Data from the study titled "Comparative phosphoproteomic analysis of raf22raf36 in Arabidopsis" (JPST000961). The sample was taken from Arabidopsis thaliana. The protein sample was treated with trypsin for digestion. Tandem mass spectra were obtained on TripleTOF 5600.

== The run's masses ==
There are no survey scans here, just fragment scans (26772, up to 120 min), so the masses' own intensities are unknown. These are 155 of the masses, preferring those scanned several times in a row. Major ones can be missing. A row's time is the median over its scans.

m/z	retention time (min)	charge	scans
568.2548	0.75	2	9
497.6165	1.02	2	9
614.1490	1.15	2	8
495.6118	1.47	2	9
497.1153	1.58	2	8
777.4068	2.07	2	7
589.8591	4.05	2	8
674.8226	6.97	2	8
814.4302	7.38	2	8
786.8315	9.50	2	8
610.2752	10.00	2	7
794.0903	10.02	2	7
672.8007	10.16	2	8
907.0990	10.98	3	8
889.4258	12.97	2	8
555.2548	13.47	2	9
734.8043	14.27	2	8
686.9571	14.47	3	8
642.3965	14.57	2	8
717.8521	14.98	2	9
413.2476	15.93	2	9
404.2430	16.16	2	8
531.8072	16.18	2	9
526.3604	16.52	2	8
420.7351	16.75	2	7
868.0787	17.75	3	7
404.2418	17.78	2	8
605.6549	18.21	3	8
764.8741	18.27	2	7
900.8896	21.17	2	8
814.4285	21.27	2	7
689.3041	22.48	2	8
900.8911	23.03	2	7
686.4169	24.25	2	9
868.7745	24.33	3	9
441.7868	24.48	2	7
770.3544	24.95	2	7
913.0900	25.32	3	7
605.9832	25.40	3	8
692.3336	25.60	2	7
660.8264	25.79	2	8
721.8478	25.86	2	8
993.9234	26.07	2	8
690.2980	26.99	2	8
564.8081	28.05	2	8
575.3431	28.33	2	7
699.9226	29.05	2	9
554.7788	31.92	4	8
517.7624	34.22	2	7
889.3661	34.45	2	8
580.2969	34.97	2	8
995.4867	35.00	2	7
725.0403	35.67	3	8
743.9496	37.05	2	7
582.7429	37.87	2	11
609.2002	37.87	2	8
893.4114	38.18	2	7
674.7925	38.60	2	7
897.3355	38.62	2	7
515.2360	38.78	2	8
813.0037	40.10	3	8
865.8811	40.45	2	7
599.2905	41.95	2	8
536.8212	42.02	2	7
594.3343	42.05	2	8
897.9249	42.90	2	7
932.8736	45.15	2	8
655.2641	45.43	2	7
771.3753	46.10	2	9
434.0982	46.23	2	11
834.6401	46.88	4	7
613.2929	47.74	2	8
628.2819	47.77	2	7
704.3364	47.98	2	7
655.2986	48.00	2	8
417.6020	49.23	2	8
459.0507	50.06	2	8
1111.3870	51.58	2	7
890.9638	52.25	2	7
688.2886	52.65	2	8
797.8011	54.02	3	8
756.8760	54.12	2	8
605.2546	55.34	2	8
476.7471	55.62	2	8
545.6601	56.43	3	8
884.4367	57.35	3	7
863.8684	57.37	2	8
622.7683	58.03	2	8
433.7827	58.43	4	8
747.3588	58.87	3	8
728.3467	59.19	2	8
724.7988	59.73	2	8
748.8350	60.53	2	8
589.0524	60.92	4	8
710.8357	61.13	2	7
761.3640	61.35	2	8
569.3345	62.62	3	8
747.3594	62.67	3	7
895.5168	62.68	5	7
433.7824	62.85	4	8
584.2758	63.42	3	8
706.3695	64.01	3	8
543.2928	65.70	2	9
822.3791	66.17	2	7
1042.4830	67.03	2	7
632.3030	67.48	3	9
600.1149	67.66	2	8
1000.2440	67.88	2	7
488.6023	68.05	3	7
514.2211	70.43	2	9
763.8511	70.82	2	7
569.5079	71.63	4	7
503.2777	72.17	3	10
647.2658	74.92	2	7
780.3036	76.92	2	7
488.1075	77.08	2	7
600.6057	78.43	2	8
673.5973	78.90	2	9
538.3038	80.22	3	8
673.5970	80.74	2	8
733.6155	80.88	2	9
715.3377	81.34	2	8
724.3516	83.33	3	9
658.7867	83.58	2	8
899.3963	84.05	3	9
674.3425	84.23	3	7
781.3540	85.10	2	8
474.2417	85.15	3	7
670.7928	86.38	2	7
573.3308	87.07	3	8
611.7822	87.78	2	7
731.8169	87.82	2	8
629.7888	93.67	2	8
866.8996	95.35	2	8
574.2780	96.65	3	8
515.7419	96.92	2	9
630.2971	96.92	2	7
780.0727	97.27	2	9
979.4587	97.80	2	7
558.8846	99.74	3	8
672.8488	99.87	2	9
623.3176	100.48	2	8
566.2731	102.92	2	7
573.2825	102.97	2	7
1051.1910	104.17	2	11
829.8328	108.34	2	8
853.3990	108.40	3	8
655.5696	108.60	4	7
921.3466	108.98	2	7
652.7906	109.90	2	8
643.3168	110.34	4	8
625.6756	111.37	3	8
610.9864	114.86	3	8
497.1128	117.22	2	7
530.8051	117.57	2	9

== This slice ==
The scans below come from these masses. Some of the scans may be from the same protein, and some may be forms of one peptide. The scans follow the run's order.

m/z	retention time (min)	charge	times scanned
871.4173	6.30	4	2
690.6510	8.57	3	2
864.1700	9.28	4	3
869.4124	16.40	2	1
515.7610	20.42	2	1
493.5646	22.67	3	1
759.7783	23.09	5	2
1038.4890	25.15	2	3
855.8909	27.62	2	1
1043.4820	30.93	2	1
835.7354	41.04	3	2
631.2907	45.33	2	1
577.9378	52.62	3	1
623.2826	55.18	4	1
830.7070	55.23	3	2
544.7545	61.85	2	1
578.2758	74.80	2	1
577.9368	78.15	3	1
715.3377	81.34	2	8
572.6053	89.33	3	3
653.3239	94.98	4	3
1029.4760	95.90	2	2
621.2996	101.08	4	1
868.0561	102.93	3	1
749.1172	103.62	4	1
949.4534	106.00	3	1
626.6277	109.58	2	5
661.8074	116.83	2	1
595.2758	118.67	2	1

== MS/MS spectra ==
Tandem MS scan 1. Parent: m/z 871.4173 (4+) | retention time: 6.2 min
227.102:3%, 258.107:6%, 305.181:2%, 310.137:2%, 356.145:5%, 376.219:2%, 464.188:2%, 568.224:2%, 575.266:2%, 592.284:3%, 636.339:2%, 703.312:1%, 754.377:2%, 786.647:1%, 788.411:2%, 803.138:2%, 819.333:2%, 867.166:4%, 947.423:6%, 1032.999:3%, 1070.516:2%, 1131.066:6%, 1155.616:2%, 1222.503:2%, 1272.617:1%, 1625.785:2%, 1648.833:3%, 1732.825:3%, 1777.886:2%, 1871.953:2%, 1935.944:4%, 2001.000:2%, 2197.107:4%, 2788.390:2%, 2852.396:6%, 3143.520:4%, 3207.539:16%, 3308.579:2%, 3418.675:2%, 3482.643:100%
Possible peptides:
1. SSTPEEPDHNKPVEGTETATRPATNAELM(ox)ASAK - 0.90
Protein: Nodulin-related protein 2 (At1g13930, Q9XI93)
Annotated peaks:
ion	m/z
b3-H2O	258.107
y3	305.181
int. PEE	356.145
y4	376.219
int. PDHN	464.188
int. PEEPD	568.224
int. PDHNK	592.284
y6	636.339
b20³⁺	703.312
y22³⁺	754.377
p-NH3⁴⁺	867.166
y20²⁺	1032.999
y22²⁺	1131.066
y16	1648.833
y17	1777.886
y19-CH4SO	1871.953
y19	1935.944
y20-CH4SO	2001.000
y22-CH4SO	2197.107
y27-CH4SO	2788.390
y27	2852.396
y30-CH4SO	3143.520
y30	3207.539
y31	3308.579
p	3482.643

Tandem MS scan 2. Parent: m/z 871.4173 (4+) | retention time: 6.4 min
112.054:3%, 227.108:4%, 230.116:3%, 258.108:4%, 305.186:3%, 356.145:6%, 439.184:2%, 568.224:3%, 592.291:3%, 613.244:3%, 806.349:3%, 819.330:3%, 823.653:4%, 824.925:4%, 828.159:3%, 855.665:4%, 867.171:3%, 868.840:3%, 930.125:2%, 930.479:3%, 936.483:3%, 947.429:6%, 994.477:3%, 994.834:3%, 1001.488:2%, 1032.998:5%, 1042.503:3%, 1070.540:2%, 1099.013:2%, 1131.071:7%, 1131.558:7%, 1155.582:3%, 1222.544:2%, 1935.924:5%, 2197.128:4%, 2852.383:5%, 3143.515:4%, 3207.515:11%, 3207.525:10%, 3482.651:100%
The same precursor as scan 1 and at about the same time. The peaks in common include scan 1's y3, y19, y20²⁺, y22²⁺, y27 and y30.
Possible peptides:
1. SSTPEEPDHNKPVEGTETATRPATNAELM(ox)ASAK - 0.85
2. something else - 0.15
Protein: Nodulin-related protein 2 (At1g13930, Q9XI93)
Annotated peaks:
ion	m/z
b3-H2O	258.108
y3	305.186
int. PEE	356.145
int. PEEPD	568.224
b6-H2O	613.244
y16²⁺	824.925
p-NH3⁴⁺	867.171
y28³⁺	994.477
y20²⁺	1032.998
y22²⁺	1131.071
b11	1222.544
y19	1935.924
y27	2852.383
y30-CH4SO	3143.515
y30	3207.525
p	3482.651

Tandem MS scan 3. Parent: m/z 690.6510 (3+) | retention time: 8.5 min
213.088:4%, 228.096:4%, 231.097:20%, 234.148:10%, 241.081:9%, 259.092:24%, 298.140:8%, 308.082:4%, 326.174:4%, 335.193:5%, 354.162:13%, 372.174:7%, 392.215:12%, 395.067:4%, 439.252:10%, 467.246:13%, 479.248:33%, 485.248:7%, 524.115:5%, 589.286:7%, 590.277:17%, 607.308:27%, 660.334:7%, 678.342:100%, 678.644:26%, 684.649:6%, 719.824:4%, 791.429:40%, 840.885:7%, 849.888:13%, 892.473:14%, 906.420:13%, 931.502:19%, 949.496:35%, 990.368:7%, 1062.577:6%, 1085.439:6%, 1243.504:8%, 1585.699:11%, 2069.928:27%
Possible peptides:
1. EELIDC(gsh)LGTIAQSGTSK - 0.90
Protein: Heat shock protein 90-5, chloroplastic (HSP90-5, Q9SIF2)
Annotated peaks:
ion	m/z
a2	231.097
y2	234.148
b2-H2O	241.081
b2	259.092
y3	335.193
b3-H2O	354.162
b3	372.174
y4	392.215
b4-H2O	467.246
y5	479.248
int. DC(gsh)	524.115
y6-H2O	589.286
y6-NH3	590.277
y6	607.308
y7-H2O	660.334
y7	678.342
p-H2O³⁺	684.649
y8	791.429
y14-H2O²⁺	840.885
y14²⁺	849.888
y9	892.473
y15²⁺	906.420
y10	949.496
b6-H2O	990.368
y11	1062.577
y13	1585.699
p	2069.928

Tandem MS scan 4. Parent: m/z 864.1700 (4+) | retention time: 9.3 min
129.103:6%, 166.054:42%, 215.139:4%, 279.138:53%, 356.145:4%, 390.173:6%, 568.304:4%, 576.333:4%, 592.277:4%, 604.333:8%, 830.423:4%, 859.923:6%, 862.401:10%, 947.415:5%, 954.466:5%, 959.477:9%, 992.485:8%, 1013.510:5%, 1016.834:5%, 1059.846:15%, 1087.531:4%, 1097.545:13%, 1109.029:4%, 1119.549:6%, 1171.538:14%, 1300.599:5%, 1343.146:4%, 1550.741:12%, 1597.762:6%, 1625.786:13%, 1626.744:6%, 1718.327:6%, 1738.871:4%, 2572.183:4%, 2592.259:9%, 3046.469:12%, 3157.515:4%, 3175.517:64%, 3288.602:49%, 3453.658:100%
Possible peptides:
1. KLSSSTPEEPDHNKPVEGTETATRPATNAELM(ox) - 0.90
Protein: Nodulin-related protein 2 (At1g13930, Q9XI93)
Annotated peaks:
ion	m/z
y1	166.054
y2-CH4SO	215.139
y2	279.138
int. PEE	356.145
y3-H2O	390.173
a6	576.333
b6	604.333
b8	830.423
p-NH3⁴⁺	859.923
y8	862.401
b27³⁺	954.466
b9	959.477
b28³⁺	992.485
y10	1119.549
b11	1171.538
b14	1550.741
b24	2592.259
b29	3046.469
b30-H2O	3157.515
b30	3175.517
b31	3288.602
p	3453.658

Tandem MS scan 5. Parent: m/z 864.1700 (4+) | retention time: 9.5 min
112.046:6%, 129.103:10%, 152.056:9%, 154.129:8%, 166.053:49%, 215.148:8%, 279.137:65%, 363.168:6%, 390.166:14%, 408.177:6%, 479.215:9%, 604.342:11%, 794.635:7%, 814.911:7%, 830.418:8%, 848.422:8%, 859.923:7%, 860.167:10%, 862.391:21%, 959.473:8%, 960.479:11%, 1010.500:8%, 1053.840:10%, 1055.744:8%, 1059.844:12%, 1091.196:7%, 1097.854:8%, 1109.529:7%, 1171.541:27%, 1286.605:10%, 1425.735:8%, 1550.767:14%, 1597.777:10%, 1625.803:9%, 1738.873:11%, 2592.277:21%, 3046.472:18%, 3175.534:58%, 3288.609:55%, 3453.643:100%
Same precursor as scan 4 and at about the same time. Shared peaks include that scan's b14, b24, b29, b30, b31, y1, y2 and y8.
Possible peptides:
1. KLSSSTPEEPDHNKPVEGTETATRPATNAELM(ox) - 0.90
Protein: Nodulin-related protein 2 (At1g13930, Q9XI93)
Annotated peaks:
ion	m/z
y1	166.053
y2	279.137
y3-H2O	390.166
y3	408.177
y4	479.215
b6	604.342
b8	830.418
p-NH3⁴⁺	859.923
p-NH3⁴⁺ isotope	860.167
y8	862.391
b9	959.473
b11	1171.541
b14	1550.767
b24	2592.277
b29	3046.472
b30	3175.534
b31	3288.609
p	3453.643

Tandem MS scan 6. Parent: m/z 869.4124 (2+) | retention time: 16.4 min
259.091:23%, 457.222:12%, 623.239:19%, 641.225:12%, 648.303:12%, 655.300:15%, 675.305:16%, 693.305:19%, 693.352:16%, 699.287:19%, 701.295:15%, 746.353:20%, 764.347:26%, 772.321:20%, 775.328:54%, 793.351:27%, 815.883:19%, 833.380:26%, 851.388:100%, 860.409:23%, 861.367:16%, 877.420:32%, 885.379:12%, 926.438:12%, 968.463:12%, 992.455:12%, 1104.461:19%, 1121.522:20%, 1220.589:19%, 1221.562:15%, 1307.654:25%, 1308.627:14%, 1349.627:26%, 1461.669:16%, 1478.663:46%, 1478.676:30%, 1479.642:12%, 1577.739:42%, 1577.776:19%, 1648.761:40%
Possible peptides:
1. ISTNNYALDEVEEVAA - 0.99
Protein: Photosystem I reaction center subunit IV A, chloroplastic (PSAE1, Q9S831)
Annotated peaks:
ion	m/z
b6-H2O	675.305
y7	746.353
b7	764.347
p-H2O²⁺	860.409
y8	861.367
b9	992.455
b10	1121.522
b11	1220.589
b12	1349.627
b13	1478.663
b14	1577.739
b15	1648.761

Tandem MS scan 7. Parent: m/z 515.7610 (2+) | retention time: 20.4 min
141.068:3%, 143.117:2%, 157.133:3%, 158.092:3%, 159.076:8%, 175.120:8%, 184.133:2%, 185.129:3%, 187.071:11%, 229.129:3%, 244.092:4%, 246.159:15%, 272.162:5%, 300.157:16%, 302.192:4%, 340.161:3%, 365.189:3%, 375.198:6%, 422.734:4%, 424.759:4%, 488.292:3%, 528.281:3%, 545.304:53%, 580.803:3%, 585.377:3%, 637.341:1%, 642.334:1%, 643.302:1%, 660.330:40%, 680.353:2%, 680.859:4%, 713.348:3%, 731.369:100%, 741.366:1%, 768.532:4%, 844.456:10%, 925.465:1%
Possible peptides:
1. DAIADGIEAR - 0.99
Protein: Alanine aminotransferase 1, mitochondrial (ALAAT1, F4I7I0)
Annotated peaks:
ion	m/z
int. AI-CO	157.133
y1-NH3	158.092
a2	159.076
y1	175.120
int. AI	185.129
b2	187.071
y2-NH3	229.129
int. ADG	244.092
y2	246.159
a3	272.162
b3	300.157
y3	375.198
y8²⁺	422.734
y4	488.292
y5-NH3	528.281
y5	545.304
y6-NH3	643.302
y6	660.330
y7-H2O	713.348
y7	731.369
y8	844.456

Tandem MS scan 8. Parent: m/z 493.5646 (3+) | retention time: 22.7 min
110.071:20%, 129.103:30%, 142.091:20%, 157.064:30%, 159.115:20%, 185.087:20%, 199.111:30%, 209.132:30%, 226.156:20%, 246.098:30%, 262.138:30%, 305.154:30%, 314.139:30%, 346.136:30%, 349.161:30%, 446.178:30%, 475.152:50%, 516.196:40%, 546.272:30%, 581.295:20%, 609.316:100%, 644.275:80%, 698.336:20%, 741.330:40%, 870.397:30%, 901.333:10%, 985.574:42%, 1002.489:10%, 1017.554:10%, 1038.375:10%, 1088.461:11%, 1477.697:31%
Possible peptides: no reliable match

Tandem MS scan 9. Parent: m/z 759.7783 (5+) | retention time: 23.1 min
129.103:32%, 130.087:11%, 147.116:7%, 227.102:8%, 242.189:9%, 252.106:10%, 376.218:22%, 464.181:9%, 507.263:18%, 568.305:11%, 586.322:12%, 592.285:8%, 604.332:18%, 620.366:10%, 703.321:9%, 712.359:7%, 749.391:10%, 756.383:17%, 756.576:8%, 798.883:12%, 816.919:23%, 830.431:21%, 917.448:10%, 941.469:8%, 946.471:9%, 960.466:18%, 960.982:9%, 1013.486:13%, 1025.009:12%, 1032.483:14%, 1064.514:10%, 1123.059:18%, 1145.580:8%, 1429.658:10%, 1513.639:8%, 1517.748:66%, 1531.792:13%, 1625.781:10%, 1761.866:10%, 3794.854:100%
Against scan 4, this peptide measures about 341.20 Da heavier. Recurring here: scan 4's b6 and b8. Shifted by that mass: scan 4's y1 to 507.263 (y5 here).
Possible peptides:
1. KLSSSTPEEPDHNKPVEGTETATRPATNAELMASAK - 0.90
Protein: Nodulin-related protein 2 (At1g13930, Q9XI93)
Annotated peaks:
ion	m/z
y1-H2O	129.103
y1-NH3	130.087
y1	147.116
int. PE	227.102
b2	242.189
y4	376.218
y5	507.263
b6-H2O	586.322
int. PDHNK	592.285
b6	604.332
b13-NH3²⁺	703.321
y7	749.391
p-NH3⁵⁺	756.383
y16²⁺	816.919
b8	830.431
y9-NH3	917.448
b9-H2O	941.469
y19²⁺	960.466
y20²⁺	1025.009
y30³⁺	1064.514
y22²⁺	1123.059
y15	1531.792
y17	1761.866
p	3794.854

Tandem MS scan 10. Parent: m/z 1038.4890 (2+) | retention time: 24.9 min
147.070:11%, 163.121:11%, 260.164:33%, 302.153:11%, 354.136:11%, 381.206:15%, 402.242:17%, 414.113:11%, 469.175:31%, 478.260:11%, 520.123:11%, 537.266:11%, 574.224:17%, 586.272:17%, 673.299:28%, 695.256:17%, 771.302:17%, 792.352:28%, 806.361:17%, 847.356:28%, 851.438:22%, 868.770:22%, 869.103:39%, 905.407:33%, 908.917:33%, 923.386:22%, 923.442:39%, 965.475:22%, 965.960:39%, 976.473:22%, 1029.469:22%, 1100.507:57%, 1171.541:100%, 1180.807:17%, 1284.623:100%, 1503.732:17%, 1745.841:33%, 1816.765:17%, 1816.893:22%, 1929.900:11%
Possible peptides:
1. DTHGYVGADLAALC(cam)TEAALQ - 0.99
Protein: Cell division control protein 48 homolog A (CDC48A, P54609) (or a close relative)
Annotated peaks:
ion	m/z
y2	260.164
b3	354.136
y4	402.242
b5	574.224
b12²⁺	586.272
b6	673.299
y7	792.352
b18²⁺	908.917
y9	976.473
b10	1029.469
b11	1100.507
b12	1171.541
b13	1284.623
b19	1929.900

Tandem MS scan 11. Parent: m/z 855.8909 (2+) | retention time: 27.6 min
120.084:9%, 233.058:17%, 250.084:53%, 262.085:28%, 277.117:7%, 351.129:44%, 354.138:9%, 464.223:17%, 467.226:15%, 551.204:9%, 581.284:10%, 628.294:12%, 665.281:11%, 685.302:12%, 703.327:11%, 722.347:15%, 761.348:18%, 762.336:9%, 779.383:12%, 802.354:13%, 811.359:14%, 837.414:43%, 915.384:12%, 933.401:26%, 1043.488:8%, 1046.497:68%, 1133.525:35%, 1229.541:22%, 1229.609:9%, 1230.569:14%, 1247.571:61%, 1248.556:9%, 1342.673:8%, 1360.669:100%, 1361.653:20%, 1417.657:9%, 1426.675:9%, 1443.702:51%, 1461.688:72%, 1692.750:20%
Possible peptides:
1. GFFEVTHDISNLTC(cam)A - 0.99
Protein: Catalase-3 (CAT3, Q42547) (or a close relative)
Annotated peaks:
ion	m/z
y2	250.084
int. TC(cam)	262.085
int. FE	277.117
y3	351.129
int. THD	354.138
y4	464.223
y6	665.281
b13-H2O²⁺	722.347
y7-NH3	761.348
b14-H2O²⁺	802.354
b14²⁺	811.359
b8-H2O	915.384
b8	933.401
b9	1046.497
b10	1133.525
b11-H2O	1229.541
y11	1230.569
b11	1247.571
b12	1360.669
b13-H2O	1443.702
b13	1461.688

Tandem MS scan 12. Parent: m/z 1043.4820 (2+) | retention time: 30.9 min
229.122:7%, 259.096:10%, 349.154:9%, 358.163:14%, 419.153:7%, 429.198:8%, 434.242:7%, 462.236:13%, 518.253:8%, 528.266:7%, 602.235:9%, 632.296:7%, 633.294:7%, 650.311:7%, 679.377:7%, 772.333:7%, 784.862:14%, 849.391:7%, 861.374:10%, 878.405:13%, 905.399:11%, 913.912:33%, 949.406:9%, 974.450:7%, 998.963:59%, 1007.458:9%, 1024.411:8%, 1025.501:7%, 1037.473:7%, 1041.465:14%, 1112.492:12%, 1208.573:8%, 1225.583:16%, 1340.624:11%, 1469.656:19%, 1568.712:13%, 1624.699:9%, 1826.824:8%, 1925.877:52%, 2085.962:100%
Relative to scan 6, this peptide measures about 348.14 Da heavier. Recurring here: scan 6's y8. Moved by the same mass: scan 6's b7 to 1112.492 (b10 here), b9 to 1340.624 (b12 here), b10 to 1469.656 (b13 here), b11 to 1568.712 (b14 here), b13 to 1826.824 (b16 here).
Possible peptides:
1. YANISTNNYALDEVEEVAA - 0.99
Protein: Photosystem I reaction center subunit IV A, chloroplastic (PSAE1, Q9S831)
Annotated peaks:
ion	m/z
b3	349.154
int. LDE	358.163
int. ALDE	429.198
a4	434.242
b4	462.236
y5	518.253
b6-H2O	632.296
b6-NH3	633.294
b6	650.311
y8	861.374
b8	878.405
y9	974.450
b9	1041.465
b10	1112.492
y11	1208.573
b11	1225.583
b12	1340.624
b13	1469.656
b14	1568.712
b16	1826.824
b17	1925.877
p	2085.962

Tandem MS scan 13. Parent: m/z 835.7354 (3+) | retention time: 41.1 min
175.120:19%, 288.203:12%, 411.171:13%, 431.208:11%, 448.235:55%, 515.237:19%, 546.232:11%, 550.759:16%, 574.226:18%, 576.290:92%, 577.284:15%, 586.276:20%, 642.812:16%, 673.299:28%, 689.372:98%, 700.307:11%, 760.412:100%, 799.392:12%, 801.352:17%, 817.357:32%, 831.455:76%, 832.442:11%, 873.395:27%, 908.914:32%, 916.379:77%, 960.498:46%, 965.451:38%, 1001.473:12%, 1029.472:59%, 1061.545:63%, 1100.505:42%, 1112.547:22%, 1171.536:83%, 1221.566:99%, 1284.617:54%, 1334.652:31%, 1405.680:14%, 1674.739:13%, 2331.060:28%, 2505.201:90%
Against scan 10, the neutral mass is about 429.22 Da heavier. The peaks in common include scan 10's b5, b6, b10, b11, b12, b12²⁺, b13 and b18²⁺. Moved by the same mass: scan 10's y2 to 689.372 (y5 here), y4 to 831.455 (y7 here), y7 to 1221.566 (y10 here), y9 to 1405.680 (y12 here).
Possible peptides:
1. DTHGYVGADLAALC(cam)TEAALQC(cam)IR - 0.99
Protein: Cell division control protein 48 homolog A (CDC48A, P54609) (or a close relative)
Annotated peaks:
ion	m/z
y1	175.120
y2	288.203
y3-NH3	431.208
y3	448.235
b10²⁺	515.237
a5	546.232
b11²⁺	550.759
b5	574.226
y4	576.290
b12²⁺	586.276
b13²⁺	642.812
b6	673.299
y5	689.372
y6	760.412
b8	801.352
y7	831.455
b17²⁺	873.395
b18²⁺	908.914
b9	916.379
y8	960.498
b19²⁺	965.451
a10	1001.473
b10	1029.472
y9	1061.545
b11	1100.505
b12	1171.536
y10	1221.566
b13	1284.617
y11	1334.652
y12	1405.680
b16	1674.739
b22	2331.060
p	2505.201

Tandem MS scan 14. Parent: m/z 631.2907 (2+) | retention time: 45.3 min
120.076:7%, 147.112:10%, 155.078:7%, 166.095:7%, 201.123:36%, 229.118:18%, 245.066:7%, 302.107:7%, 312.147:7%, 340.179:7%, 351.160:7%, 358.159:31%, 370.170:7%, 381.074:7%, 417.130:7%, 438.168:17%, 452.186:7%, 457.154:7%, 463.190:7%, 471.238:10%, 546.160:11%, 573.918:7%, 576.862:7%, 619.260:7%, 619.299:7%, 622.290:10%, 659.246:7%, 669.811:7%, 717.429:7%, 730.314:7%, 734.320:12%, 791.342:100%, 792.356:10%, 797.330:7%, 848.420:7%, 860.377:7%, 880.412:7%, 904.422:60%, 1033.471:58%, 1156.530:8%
Possible peptides:
1. DLELGDEDEVK - 0.99
Protein: Heat shock protein 90-5, chloroplastic (HSP90-5, Q9SIF2)
Annotated peaks:
ion	m/z
y1	147.112
a2	201.123
b2	229.118
b3	358.159
b4	471.238
y5	619.299
p-H2O²⁺	622.290
y6	734.320
y7	791.342
y8	904.422
y9	1033.471

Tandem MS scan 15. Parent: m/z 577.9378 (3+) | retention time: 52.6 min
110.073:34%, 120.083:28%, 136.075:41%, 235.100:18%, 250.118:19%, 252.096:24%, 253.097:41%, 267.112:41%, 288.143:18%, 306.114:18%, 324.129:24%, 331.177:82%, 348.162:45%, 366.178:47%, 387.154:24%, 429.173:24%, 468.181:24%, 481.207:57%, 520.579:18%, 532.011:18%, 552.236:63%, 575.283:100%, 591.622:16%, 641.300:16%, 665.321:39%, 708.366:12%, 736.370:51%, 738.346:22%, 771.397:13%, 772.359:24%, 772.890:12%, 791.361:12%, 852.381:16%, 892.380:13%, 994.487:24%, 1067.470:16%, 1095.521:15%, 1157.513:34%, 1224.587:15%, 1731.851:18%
Possible peptides:
1. DLHDAIASGNYPEW(ox)K - 0.70
2. something else - 0.30
Protein: Catalase-3 (CAT3, Q42547), if the peptide is right
Annotated peaks:
ion	m/z
Imm-H	110.073
Imm-Y	136.075
y4²⁺	288.143
int. HDA	324.129
y2-H2O	331.177
b3-H2O	348.162
b3	366.178
int. PEW(ox)	429.173
b4	481.207
b5	552.236
y4	575.283
b6	665.321
a7	708.366
b7	736.370
y5	738.346
y6	852.381
y7-NH3	892.380
y9	1067.470
b11	1157.513

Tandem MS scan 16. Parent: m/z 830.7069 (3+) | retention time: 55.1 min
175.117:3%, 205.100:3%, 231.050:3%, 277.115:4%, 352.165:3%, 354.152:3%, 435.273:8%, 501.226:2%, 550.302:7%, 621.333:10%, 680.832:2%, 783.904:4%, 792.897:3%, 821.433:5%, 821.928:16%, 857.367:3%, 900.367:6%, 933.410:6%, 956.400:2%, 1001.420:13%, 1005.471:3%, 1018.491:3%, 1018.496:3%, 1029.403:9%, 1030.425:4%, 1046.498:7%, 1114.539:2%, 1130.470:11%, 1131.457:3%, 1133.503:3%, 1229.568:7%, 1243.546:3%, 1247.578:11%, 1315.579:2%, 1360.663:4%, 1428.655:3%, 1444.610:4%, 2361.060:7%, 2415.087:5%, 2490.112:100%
Against scan 11, the neutral mass is about 779.33 Da heavier. Shared peaks include scan 11's b8, b9, b11 and b12. Moved by the same mass: that scan's y2 to 1029.403 (y6 here), y3 to 1130.470 (y7 here), y4 to 1243.546 (y8 here), y6 to 1444.610 (y10 here).
Possible peptides:
1. GFFEVTHDISNLTC(gsh)ADFLR - 0.90
Protein: Catalase-3 (CAT3, Q42547) (or a close relative)
Annotated peaks:
ion	m/z
y1	175.117
b2	205.100
b3	352.165
y3	435.273
y4	550.302
y5	621.333
b12²⁺	680.832
b8	933.410
y15²⁺	1005.471
a9	1018.496
y6	1029.403
b9	1046.498
y7	1130.470
b11-H2O	1229.568
y8	1243.546
b11	1247.578
b12	1360.663
y10	1444.610
y18-H2O	2415.087
p	2490.112

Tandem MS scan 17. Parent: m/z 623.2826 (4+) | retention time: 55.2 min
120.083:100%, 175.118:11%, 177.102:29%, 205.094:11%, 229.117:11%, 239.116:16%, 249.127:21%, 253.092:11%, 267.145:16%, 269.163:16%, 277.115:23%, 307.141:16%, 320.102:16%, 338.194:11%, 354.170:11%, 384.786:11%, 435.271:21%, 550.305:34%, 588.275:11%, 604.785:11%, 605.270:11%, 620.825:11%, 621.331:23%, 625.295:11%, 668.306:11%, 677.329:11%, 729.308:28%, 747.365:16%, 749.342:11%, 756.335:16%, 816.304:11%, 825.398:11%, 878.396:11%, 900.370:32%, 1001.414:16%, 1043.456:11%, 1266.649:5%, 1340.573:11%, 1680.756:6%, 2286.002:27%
The same neutral mass and time as scan 16, whose b2, y3, y4 and y5 are here too. So it is probably the same peptide, though this scan can't settle it alone.
Possible peptides: unknown

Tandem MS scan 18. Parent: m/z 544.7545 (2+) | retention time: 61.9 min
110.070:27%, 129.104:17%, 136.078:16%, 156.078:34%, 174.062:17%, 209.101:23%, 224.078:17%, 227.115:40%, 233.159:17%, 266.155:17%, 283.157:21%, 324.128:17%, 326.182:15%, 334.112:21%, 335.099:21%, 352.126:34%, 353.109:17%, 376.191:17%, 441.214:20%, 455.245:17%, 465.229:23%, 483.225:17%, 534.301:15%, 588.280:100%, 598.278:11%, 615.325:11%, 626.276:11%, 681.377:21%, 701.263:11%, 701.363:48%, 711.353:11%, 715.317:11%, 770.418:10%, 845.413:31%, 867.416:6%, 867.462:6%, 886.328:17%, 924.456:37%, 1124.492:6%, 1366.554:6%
Possible peptides:
1. ENGSLFDVAH - 0.99
Protein: Aminomethyltransferase, mitochondrial (GDCST, O65396)
Annotated peaks:
ion	m/z
Imm-H	110.070
y1	156.078
y2	227.115
y3	326.182
int. LFD	376.191
y4	441.214
b5-H2O	483.225
y5	588.280
y6	701.363
y8	845.413

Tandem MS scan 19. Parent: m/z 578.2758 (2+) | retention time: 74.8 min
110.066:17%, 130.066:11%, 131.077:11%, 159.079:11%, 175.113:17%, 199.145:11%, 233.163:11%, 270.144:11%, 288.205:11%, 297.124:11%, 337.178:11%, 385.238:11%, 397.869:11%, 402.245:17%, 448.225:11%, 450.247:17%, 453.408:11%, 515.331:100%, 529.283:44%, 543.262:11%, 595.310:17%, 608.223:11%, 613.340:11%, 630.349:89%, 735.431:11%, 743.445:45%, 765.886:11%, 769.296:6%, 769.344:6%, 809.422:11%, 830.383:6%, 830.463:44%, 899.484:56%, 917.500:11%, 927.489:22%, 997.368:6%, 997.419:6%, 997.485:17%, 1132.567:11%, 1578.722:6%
Possible peptides:
1. SAS(ph)SLDLNLR - 0.85
2. SASS(ph)LDLNLR - 0.15
The doubt is over which residue is modified.
Protein: Tetratricopeptide repeat (TPR)-like superfamily protein (At4g32340, A0A654FV25)
Annotated peaks (top candidate):
ion	m/z
b2	159.079
y2	288.205
y3	402.245
y8-H3PO4²⁺	450.247
y4	515.331
p-H3PO4²⁺	529.283
y5-NH3	613.340
y5	630.349
y6	743.445
y7	830.463
y8-H3PO4	899.484
y8	997.485

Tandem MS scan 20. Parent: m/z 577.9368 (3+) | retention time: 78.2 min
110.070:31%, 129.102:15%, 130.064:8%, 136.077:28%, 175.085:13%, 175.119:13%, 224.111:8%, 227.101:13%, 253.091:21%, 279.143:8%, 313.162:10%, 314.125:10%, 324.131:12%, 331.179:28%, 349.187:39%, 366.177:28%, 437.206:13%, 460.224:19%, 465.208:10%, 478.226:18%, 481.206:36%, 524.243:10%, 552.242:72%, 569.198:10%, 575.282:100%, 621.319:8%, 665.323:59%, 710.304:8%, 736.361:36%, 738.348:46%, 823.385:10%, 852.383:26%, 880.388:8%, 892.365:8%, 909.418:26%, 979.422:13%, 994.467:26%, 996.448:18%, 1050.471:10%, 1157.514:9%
Possible peptides:
1. DLHDAIASGNYPEW(ox)K - 0.75
2. something else - 0.25
Protein: Catalase-3 (CAT3, Q42547), if the peptide is right
Annotated peaks:
ion	m/z
Imm-H	110.070
y1-H2O	129.102
Imm-Y	136.077
int. PE	227.101
int. HD	253.091
y4-H2O²⁺	279.143
int. HDA	324.131
y2-H2O	331.179
y2	349.187
b3	366.177
y3-H2O	460.224
y3	478.226
b4	481.206
a5	524.243
b5	552.242
y4	575.282
b6	665.323
b7	736.361
y5	738.348
b8	823.385
y6	852.383
y7	909.418
y8-NH3	979.422
b10	994.467
y8	996.448
y9-NH3	1050.471
b11	1157.514

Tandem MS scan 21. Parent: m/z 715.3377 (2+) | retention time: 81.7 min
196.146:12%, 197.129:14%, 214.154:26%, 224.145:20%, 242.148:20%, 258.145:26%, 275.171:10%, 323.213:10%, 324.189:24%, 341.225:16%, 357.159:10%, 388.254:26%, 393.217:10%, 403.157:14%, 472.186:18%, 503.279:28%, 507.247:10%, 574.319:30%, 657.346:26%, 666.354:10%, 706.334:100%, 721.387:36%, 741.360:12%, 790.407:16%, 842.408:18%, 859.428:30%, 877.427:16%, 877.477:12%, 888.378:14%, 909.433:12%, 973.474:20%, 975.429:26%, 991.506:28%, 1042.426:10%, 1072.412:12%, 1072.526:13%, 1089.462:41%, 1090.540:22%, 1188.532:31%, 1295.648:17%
Possible peptides:
1. QLVNSS(ph)FADLQK - 0.98
Protein: Delta-1-pyrroline-5-carboxylate synthase A (P5CSA, P54887) (or a close relative)
Annotated peaks:
ion	m/z
a2	214.154
b2	242.148
y2-NH3	258.145
y2	275.171
b3-H2O	323.213
b3-NH3	324.189
b3	341.225
y3	388.254
y4	503.279
y5	574.319
p-H3PO4²⁺	666.354
p-H2O²⁺	706.334
y6	721.387
y7-H3PO4	790.407
y8-H3PO4	877.427
y7	888.378
y8	975.429
b9	1042.426
y9	1089.462
y10-H3PO4	1090.540
y10	1188.532

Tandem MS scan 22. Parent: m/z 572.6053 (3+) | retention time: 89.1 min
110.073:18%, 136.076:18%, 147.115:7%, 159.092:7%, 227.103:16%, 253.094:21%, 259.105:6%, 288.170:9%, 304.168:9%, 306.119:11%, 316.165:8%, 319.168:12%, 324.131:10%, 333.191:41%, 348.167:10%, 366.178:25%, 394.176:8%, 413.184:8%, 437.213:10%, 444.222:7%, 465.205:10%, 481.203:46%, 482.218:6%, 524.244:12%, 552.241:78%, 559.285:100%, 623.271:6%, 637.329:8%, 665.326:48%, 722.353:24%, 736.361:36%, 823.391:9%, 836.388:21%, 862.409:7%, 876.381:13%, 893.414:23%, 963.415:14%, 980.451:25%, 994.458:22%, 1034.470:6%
Possible peptides:
1. DLHDAIASGNYPEWK - 0.99
Protein: Catalase-3 (CAT3, Q42547)
Annotated peaks:
ion	m/z
Imm-H	110.073
Imm-Y	136.076
y1	147.115
Imm-W	159.092
int. PE	227.103
int. HD	253.094
int. SGN	259.105
y2-NH3	316.165
int. HDA	324.131
y2	333.191
b3-H2O	348.167
b3	366.178
int. PEW	413.184
int. LHDA	437.213
y3-H2O	444.222
b4	481.203
y8-NH3²⁺	482.218
a5	524.244
b5	552.241
y4	559.285
a6	637.329
b6	665.326
y5	722.353
b7	736.361
b8	823.391
y6	836.388
b9-H2O	862.409
y7-NH3	876.381
y7	893.414
y8-NH3	963.415
y8	980.451
b10	994.458
y9-NH3	1034.470

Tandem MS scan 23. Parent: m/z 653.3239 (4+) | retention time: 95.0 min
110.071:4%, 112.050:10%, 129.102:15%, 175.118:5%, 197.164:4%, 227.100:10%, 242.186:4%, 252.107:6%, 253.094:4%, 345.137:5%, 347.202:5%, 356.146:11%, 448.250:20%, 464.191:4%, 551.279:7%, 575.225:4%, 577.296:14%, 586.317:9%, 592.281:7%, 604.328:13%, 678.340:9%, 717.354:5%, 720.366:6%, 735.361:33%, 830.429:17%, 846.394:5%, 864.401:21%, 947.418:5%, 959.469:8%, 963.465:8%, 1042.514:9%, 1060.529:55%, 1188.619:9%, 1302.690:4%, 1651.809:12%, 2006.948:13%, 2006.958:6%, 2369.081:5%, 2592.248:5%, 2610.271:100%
Against scan 9, the neutral mass is about 1184.59 Da lighter. The peaks in common include scan 9's b2, b6 and b8. Moved by the same mass: scan 9's y15 to 347.202 (y3 here).
Possible peptides:
1. KLSSSTPEEPDHNKPVEGTETATR - 0.99
Protein: Nodulin-related protein 2 (At1g13930, Q9XI93)
Annotated peaks:
ion	m/z
Imm-H	110.071
y1	175.118
int. PE	227.100
b2	242.186
int. HN	252.107
int. DH	253.094
y3	347.202
int. PEE	356.146
y4	448.250
int. PDHN	464.191
y15³⁺	551.279
y5	577.296
b6-H2O	586.317
int. PDHNK	592.281
b6	604.328
y6	678.340
y7-H2O	717.354
y13²⁺	720.366
y7	735.361
b8	830.429
y8-H2O	846.394
y8	864.401
b9	959.469
y9	963.465
y10-H2O	1042.514
y10	1060.529
y11	1188.619
y12	1302.690
y15	1651.809
y18	2006.948
y22	2369.081
p	2610.271

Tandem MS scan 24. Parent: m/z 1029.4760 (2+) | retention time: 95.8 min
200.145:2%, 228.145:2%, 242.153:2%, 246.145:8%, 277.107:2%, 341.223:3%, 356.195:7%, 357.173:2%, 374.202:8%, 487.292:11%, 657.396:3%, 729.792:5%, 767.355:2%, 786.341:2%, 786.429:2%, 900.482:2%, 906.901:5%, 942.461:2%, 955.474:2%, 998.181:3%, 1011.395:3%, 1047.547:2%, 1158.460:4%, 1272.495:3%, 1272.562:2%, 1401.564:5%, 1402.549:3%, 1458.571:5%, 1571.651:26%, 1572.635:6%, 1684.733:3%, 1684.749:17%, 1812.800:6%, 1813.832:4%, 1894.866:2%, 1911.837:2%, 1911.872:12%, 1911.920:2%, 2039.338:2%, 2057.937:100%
Possible peptides:
1. DATEVNHEDFNEGIIQVQ - 0.99
Protein: 26S proteasome regulatory subunit 6A homolog B (RPT5B, O04019) (or a close relative)
Annotated peaks:
ion	m/z
y2	246.145
y3-H2O	356.195
y3-NH3	357.173
y3	374.202
y4	487.292
y6	657.396
b13²⁺	729.792
b14²⁺	786.341
y7	786.429
y8	900.482
b16²⁺	906.901
b9	1011.395
y9	1047.547
b10	1158.460
b11	1272.495
b12	1401.564
b13	1458.571
b14	1571.651
b15	1684.749
b16	1812.800
b17-NH3	1894.866
b17	1911.872
p	2057.937

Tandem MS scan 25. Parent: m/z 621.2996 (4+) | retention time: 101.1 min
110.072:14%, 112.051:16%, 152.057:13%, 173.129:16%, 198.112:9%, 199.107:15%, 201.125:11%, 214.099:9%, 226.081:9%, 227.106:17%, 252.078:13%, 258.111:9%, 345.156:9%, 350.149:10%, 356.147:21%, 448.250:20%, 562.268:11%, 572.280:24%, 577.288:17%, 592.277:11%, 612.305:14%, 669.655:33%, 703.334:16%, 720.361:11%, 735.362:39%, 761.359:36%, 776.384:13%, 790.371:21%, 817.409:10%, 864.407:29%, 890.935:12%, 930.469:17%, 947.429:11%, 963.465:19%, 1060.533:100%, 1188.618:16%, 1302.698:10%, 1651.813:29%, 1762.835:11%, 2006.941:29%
Relative to scan 23, this peptide measures about 128.10 Da lighter. The peaks in common include that scan's y7, y8, y9, y10, y11, y13²⁺, y15 and y18.
Possible peptides:
1. LSSSTPEEPDHNKPVEGTETATR - 0.99
Protein: Nodulin-related protein 2 (At1g13930, Q9XI93)
Annotated peaks:
ion	m/z
Imm-H	110.072
a2	173.129
int. TP	199.107
b2	201.125
int. PDH	350.149
int. PEE	356.147
y4	448.250
y5	577.288
y18³⁺	669.655
y19³⁺	703.334
y13²⁺	720.361
y7	735.362
y21³⁺	761.359
y22³⁺	790.371
y15-H2O²⁺	817.409
y8	864.407
y16²⁺	890.935
y9	963.465
y10	1060.533
y11	1188.618
y15	1651.813
y16-H2O	1762.835
y18	2006.941

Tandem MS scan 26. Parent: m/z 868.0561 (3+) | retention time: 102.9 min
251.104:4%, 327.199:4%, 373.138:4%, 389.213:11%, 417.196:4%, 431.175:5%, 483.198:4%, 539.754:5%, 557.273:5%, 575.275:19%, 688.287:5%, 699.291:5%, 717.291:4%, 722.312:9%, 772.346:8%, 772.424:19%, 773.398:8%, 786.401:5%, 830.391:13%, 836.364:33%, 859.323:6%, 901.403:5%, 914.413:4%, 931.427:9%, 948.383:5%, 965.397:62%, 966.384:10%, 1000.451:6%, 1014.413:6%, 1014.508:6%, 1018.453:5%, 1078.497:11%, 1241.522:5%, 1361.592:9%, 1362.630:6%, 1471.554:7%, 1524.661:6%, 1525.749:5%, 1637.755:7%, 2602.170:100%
Possible peptides:
1. SKNEEELTSLDDYIENM(ox)GENQK - 0.99
Protein: Heat shock protein 90-5, chloroplastic (HSP90-5, Q9SIF2)
Annotated peaks:
ion	m/z
y3	389.213
int. TSLD	417.196
int. SLDD	431.175
y8²⁺	483.198
y9²⁺	539.754
y5-H2O	557.273
y5	575.275
b6-H2O	699.291
b6	717.291
y6	722.312
b7	830.391
y7	836.364
y8-CH4SO	901.403
b8-NH3	914.413
b8	931.427
y8-NH3	948.383
y8	965.397
b9-H2O	1000.451
b9	1018.453
y9	1078.497
b12	1361.592
b13	1524.661
b14	1637.755

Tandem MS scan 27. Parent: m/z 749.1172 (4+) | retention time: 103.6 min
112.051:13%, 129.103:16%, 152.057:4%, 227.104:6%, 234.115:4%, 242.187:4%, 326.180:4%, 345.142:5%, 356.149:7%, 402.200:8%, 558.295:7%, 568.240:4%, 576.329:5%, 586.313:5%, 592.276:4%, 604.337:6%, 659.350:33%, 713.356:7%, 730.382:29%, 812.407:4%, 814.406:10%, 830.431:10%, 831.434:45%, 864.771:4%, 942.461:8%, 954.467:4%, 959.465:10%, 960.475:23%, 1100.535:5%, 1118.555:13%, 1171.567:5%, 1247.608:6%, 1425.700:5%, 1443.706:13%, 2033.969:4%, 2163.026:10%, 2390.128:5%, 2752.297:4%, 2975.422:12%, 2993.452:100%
Compared with scan 23, this peptide measures about 383.17 Da heavier. Shared peaks include scan 23's b2, b6, b8 and b9. Moved by the same mass: that scan's y1 to 558.295 (y5 here), y3 to 730.382 (y7 here), y4 to 831.434 (y8 here), y5 to 960.475 (y9 here), y7 to 1118.555 (y11 here).
Possible peptides:
1. KLSSSTPEEPDHNKPVEGTETATRPATN - 0.99
Protein: Nodulin-related protein 2 (At1g13930, Q9XI93)
Annotated peaks:
ion	m/z
int. PE	227.104
b2	242.187
int. PEE	356.149
y4	402.200
y5	558.295
b6-H2O	586.313
b6	604.337
y6	659.350
y7-NH3	713.356
y7	730.382
b8-H2O	812.407
y8-NH3	814.406
b8	830.431
y8	831.434
b24³⁺	864.771
y9-H2O	942.461
b27³⁺	954.467
b9	959.465
y9	960.475
y11-H2O	1100.535
y11	1118.555
b11	1171.567
y12	1247.608
y14-H2O	1425.700
y14	1443.706
b19	2033.969
b20	2163.026
y22	2390.128
y26	2752.297
p	2993.452

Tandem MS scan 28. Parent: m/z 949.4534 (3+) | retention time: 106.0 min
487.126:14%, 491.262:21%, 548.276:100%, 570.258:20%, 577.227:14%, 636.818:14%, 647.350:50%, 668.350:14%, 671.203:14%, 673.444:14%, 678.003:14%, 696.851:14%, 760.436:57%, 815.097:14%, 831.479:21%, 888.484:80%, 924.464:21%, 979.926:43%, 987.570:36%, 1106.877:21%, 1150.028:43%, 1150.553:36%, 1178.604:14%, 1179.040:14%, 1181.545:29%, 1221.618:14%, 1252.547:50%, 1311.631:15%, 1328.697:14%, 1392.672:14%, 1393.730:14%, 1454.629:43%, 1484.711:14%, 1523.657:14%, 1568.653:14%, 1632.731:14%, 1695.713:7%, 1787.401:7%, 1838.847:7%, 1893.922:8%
Possible peptides:
1. DAVTHLTDAQEW(ox)AGGGSM(ox)VGALVGSTQR - 0.40
2. something else - 0.60
Protein: Phosphoglycolate phosphatase 1B, chloroplastic (PGLP1B, P0DKC4) (or a close relative), if the peptide is right
Annotated peaks:
ion	m/z
y4	491.262
y5	548.276
y6	647.350
y14²⁺	668.350
y15²⁺	696.851
y7	760.436
y8	831.479
y9	888.484
b19²⁺	979.926
y10	987.570
b23²⁺	1150.028
b11	1181.545
y12	1221.618
y15-CH4SO	1328.697
y15	1392.672
b13	1454.629
b17-NH3	1695.713

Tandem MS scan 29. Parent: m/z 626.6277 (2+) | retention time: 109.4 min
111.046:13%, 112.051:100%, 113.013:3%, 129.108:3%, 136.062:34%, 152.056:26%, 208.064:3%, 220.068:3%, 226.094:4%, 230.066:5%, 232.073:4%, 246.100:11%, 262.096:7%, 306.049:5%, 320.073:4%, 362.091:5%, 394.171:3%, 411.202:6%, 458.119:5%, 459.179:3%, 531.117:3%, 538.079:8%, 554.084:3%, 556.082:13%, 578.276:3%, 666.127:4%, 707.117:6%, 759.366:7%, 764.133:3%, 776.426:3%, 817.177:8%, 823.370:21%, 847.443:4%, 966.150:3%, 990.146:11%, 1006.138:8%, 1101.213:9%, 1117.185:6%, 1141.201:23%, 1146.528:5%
Possible peptides: no peptide assigned

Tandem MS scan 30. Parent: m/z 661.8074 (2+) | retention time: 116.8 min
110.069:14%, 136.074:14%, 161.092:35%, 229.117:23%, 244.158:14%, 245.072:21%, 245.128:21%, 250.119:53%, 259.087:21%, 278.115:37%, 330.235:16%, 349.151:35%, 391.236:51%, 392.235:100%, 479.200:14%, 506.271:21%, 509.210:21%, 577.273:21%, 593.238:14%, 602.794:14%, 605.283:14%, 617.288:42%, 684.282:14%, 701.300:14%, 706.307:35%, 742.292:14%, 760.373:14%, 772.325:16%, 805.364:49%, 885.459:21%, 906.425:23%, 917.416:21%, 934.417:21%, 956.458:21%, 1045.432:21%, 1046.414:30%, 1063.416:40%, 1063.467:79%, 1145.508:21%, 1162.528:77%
Compared with scan 6, this peptide measures about 415.21 Da lighter. Moved by the same mass: that scan's b10 to 706.307 (b6 here), b11 to 805.364 (b7 here), b12 to 934.417 (b8 here), b13 to 1063.467 (b9 here), b14 to 1162.528 (b10 here).
Possible peptides:
1. NYALDEVEEVAA - 0.99
Protein: Photosystem I reaction center subunit IV A, chloroplastic (PSAE1, Q9S831)
Annotated peaks:
ion	m/z
Imm-Y	136.074
y2	161.092
int. LD	229.117
a2	250.119
b2	278.115
b3	349.151
b6	706.307
b7	805.364
a8	906.425
b8	934.417
y9-H2O	956.458
b9	1063.467
b10-NH3	1145.508
b10	1162.528

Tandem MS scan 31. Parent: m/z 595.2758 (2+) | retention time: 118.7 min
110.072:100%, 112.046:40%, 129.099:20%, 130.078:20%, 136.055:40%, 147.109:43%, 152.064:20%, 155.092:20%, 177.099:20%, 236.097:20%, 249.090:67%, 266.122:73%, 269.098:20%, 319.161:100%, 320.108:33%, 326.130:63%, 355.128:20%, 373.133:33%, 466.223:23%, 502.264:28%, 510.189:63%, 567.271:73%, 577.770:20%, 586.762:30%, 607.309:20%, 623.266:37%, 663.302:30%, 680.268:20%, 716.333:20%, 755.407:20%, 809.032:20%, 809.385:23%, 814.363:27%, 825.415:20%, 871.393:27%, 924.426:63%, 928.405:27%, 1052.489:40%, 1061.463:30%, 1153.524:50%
Possible peptides:
1. HQDEITFGDK - 0.99
Protein: Delta-1-pyrroline-5-carboxylate synthase A (P5CSA, P54887)
Annotated peaks:
ion	m/z
Imm-H	110.072
y1	147.109
b2	266.122
y3	319.161
int. QDE	373.133
y4	466.223
b4	510.189
y5	567.271
p-NH3²⁺	586.762
b5	623.266
y7	809.385
b7	871.393
y8	924.426
b8	928.405
y9	1052.489

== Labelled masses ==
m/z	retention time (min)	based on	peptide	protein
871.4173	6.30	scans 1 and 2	SSTPEEPDHNKPVEGTETATRPATNAELM(ox)ASAK	At1g13930
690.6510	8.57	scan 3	EELIDC(gsh)LGTIAQSGTSK	HSP90-5
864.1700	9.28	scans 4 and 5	KLSSSTPEEPDHNKPVEGTETATRPATNAELM(ox)	At1g13930
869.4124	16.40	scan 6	ISTNNYALDEVEEVAA	PSAE1
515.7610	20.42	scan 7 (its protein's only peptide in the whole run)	DAIADGIEAR	ALAAT1 (rests on one peptide)
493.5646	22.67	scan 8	unknown	-
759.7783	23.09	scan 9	KLSSSTPEEPDHNKPVEGTETATRPATNAELMASAK	At1g13930
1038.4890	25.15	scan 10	DTHGYVGADLAALC(cam)TEAALQ	CDC48A (or a close relative)
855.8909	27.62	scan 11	GFFEVTHDISNLTC(cam)A	CAT3 (or a close relative)
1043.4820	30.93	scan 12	YANISTNNYALDEVEEVAA	PSAE1
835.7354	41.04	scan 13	DTHGYVGADLAALC(cam)TEAALQC(cam)IR	CDC48A (or a close relative)
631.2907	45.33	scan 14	DLELGDEDEVK	HSP90-5
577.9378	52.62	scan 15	DLHDAIASGNYPEW(ox)K (uncertain)	CAT3, if the peptide is right
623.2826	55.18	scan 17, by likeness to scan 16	GFFEVTHDISNLTC(gsh)ADFLR	CAT3 (or a close relative)
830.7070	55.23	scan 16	GFFEVTHDISNLTC(gsh)ADFLR	CAT3 (or a close relative)
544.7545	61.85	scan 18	ENGSLFDVAH	GDCST
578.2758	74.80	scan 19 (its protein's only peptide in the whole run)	SAS(ph)SLDLNLR (site uncertain)	Tetratricopeptide repeat (TPR)-like superfamily protein (A0A654FV25) (rests on one peptide)
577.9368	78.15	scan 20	DLHDAIASGNYPEW(ox)K (uncertain)	CAT3, if the peptide is right
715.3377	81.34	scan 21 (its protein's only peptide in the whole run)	QLVNSS(ph)FADLQK	P5CSA (or a close relative) (rests on one peptide)
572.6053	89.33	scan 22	DLHDAIASGNYPEWK	CAT3
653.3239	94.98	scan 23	KLSSSTPEEPDHNKPVEGTETATR	At1g13930
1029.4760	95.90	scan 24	DATEVNHEDFNEGIIQVQ	RPT5B (or a close relative)
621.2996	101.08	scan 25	LSSSTPEEPDHNKPVEGTETATR	At1g13930
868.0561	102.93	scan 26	SKNEEELTSLDDYIENM(ox)GENQK	HSP90-5
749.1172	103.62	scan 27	KLSSSTPEEPDHNKPVEGTETATRPATN	At1g13930
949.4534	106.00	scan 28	DAVTHLTDAQEW(ox)AGGGSM(ox)VGALVGSTQR (only a guess)	PGLP1B (or a close relative), if the peptide is right
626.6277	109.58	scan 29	unknown	-
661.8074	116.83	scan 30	NYALDEVEEVAA	PSAE1
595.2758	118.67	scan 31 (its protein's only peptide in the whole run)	HQDEITFGDK	P5CSA (rests on one peptide)

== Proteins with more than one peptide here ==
- Scans 1, 2, 4, 5, 9, 23, 25 and 27: 6 peptides of Nodulin-related protein 2 (At1g13930, Q9XI93). These scans cover residues 10-45 of its 155 residues.
- Scans 3, 14 and 26: 3 peptides of Heat shock protein 90-5, chloroplastic (HSP90-5, Q9SIF2). These scans cover residues 160-176, 511-532 and 591-601 of its 780 residues.
- Scans 6, 12 and 30: 3 peptides of Photosystem I reaction center subunit IV A, chloroplastic (PSAE1, Q9S831). These scans cover residues 125-143 of its 143 residues.
- Scans 10 and 13: 2 peptides of Cell division control protein 48 homolog A (CDC48A, P54609). These scans cover residues 405-427 of its 809 residues. Each could also come from a close relative.
- Scans 11, 16 and 22: 3 peptides of Catalase-3 (CAT3, Q42547). These scans cover residues 73-91 and 254-268 of its 492 residues. 2 of the peptides could also come from a close relative. Scans 15 and 20 may belong here too.
- Scans 21 and 31: 2 peptides of Delta-1-pyrroline-5-carboxylate synthase A (P5CSA, P54887). These scans cover residues 74-85 and 222-231 of its 717 residues. 1 of the peptides could also come from a close relative.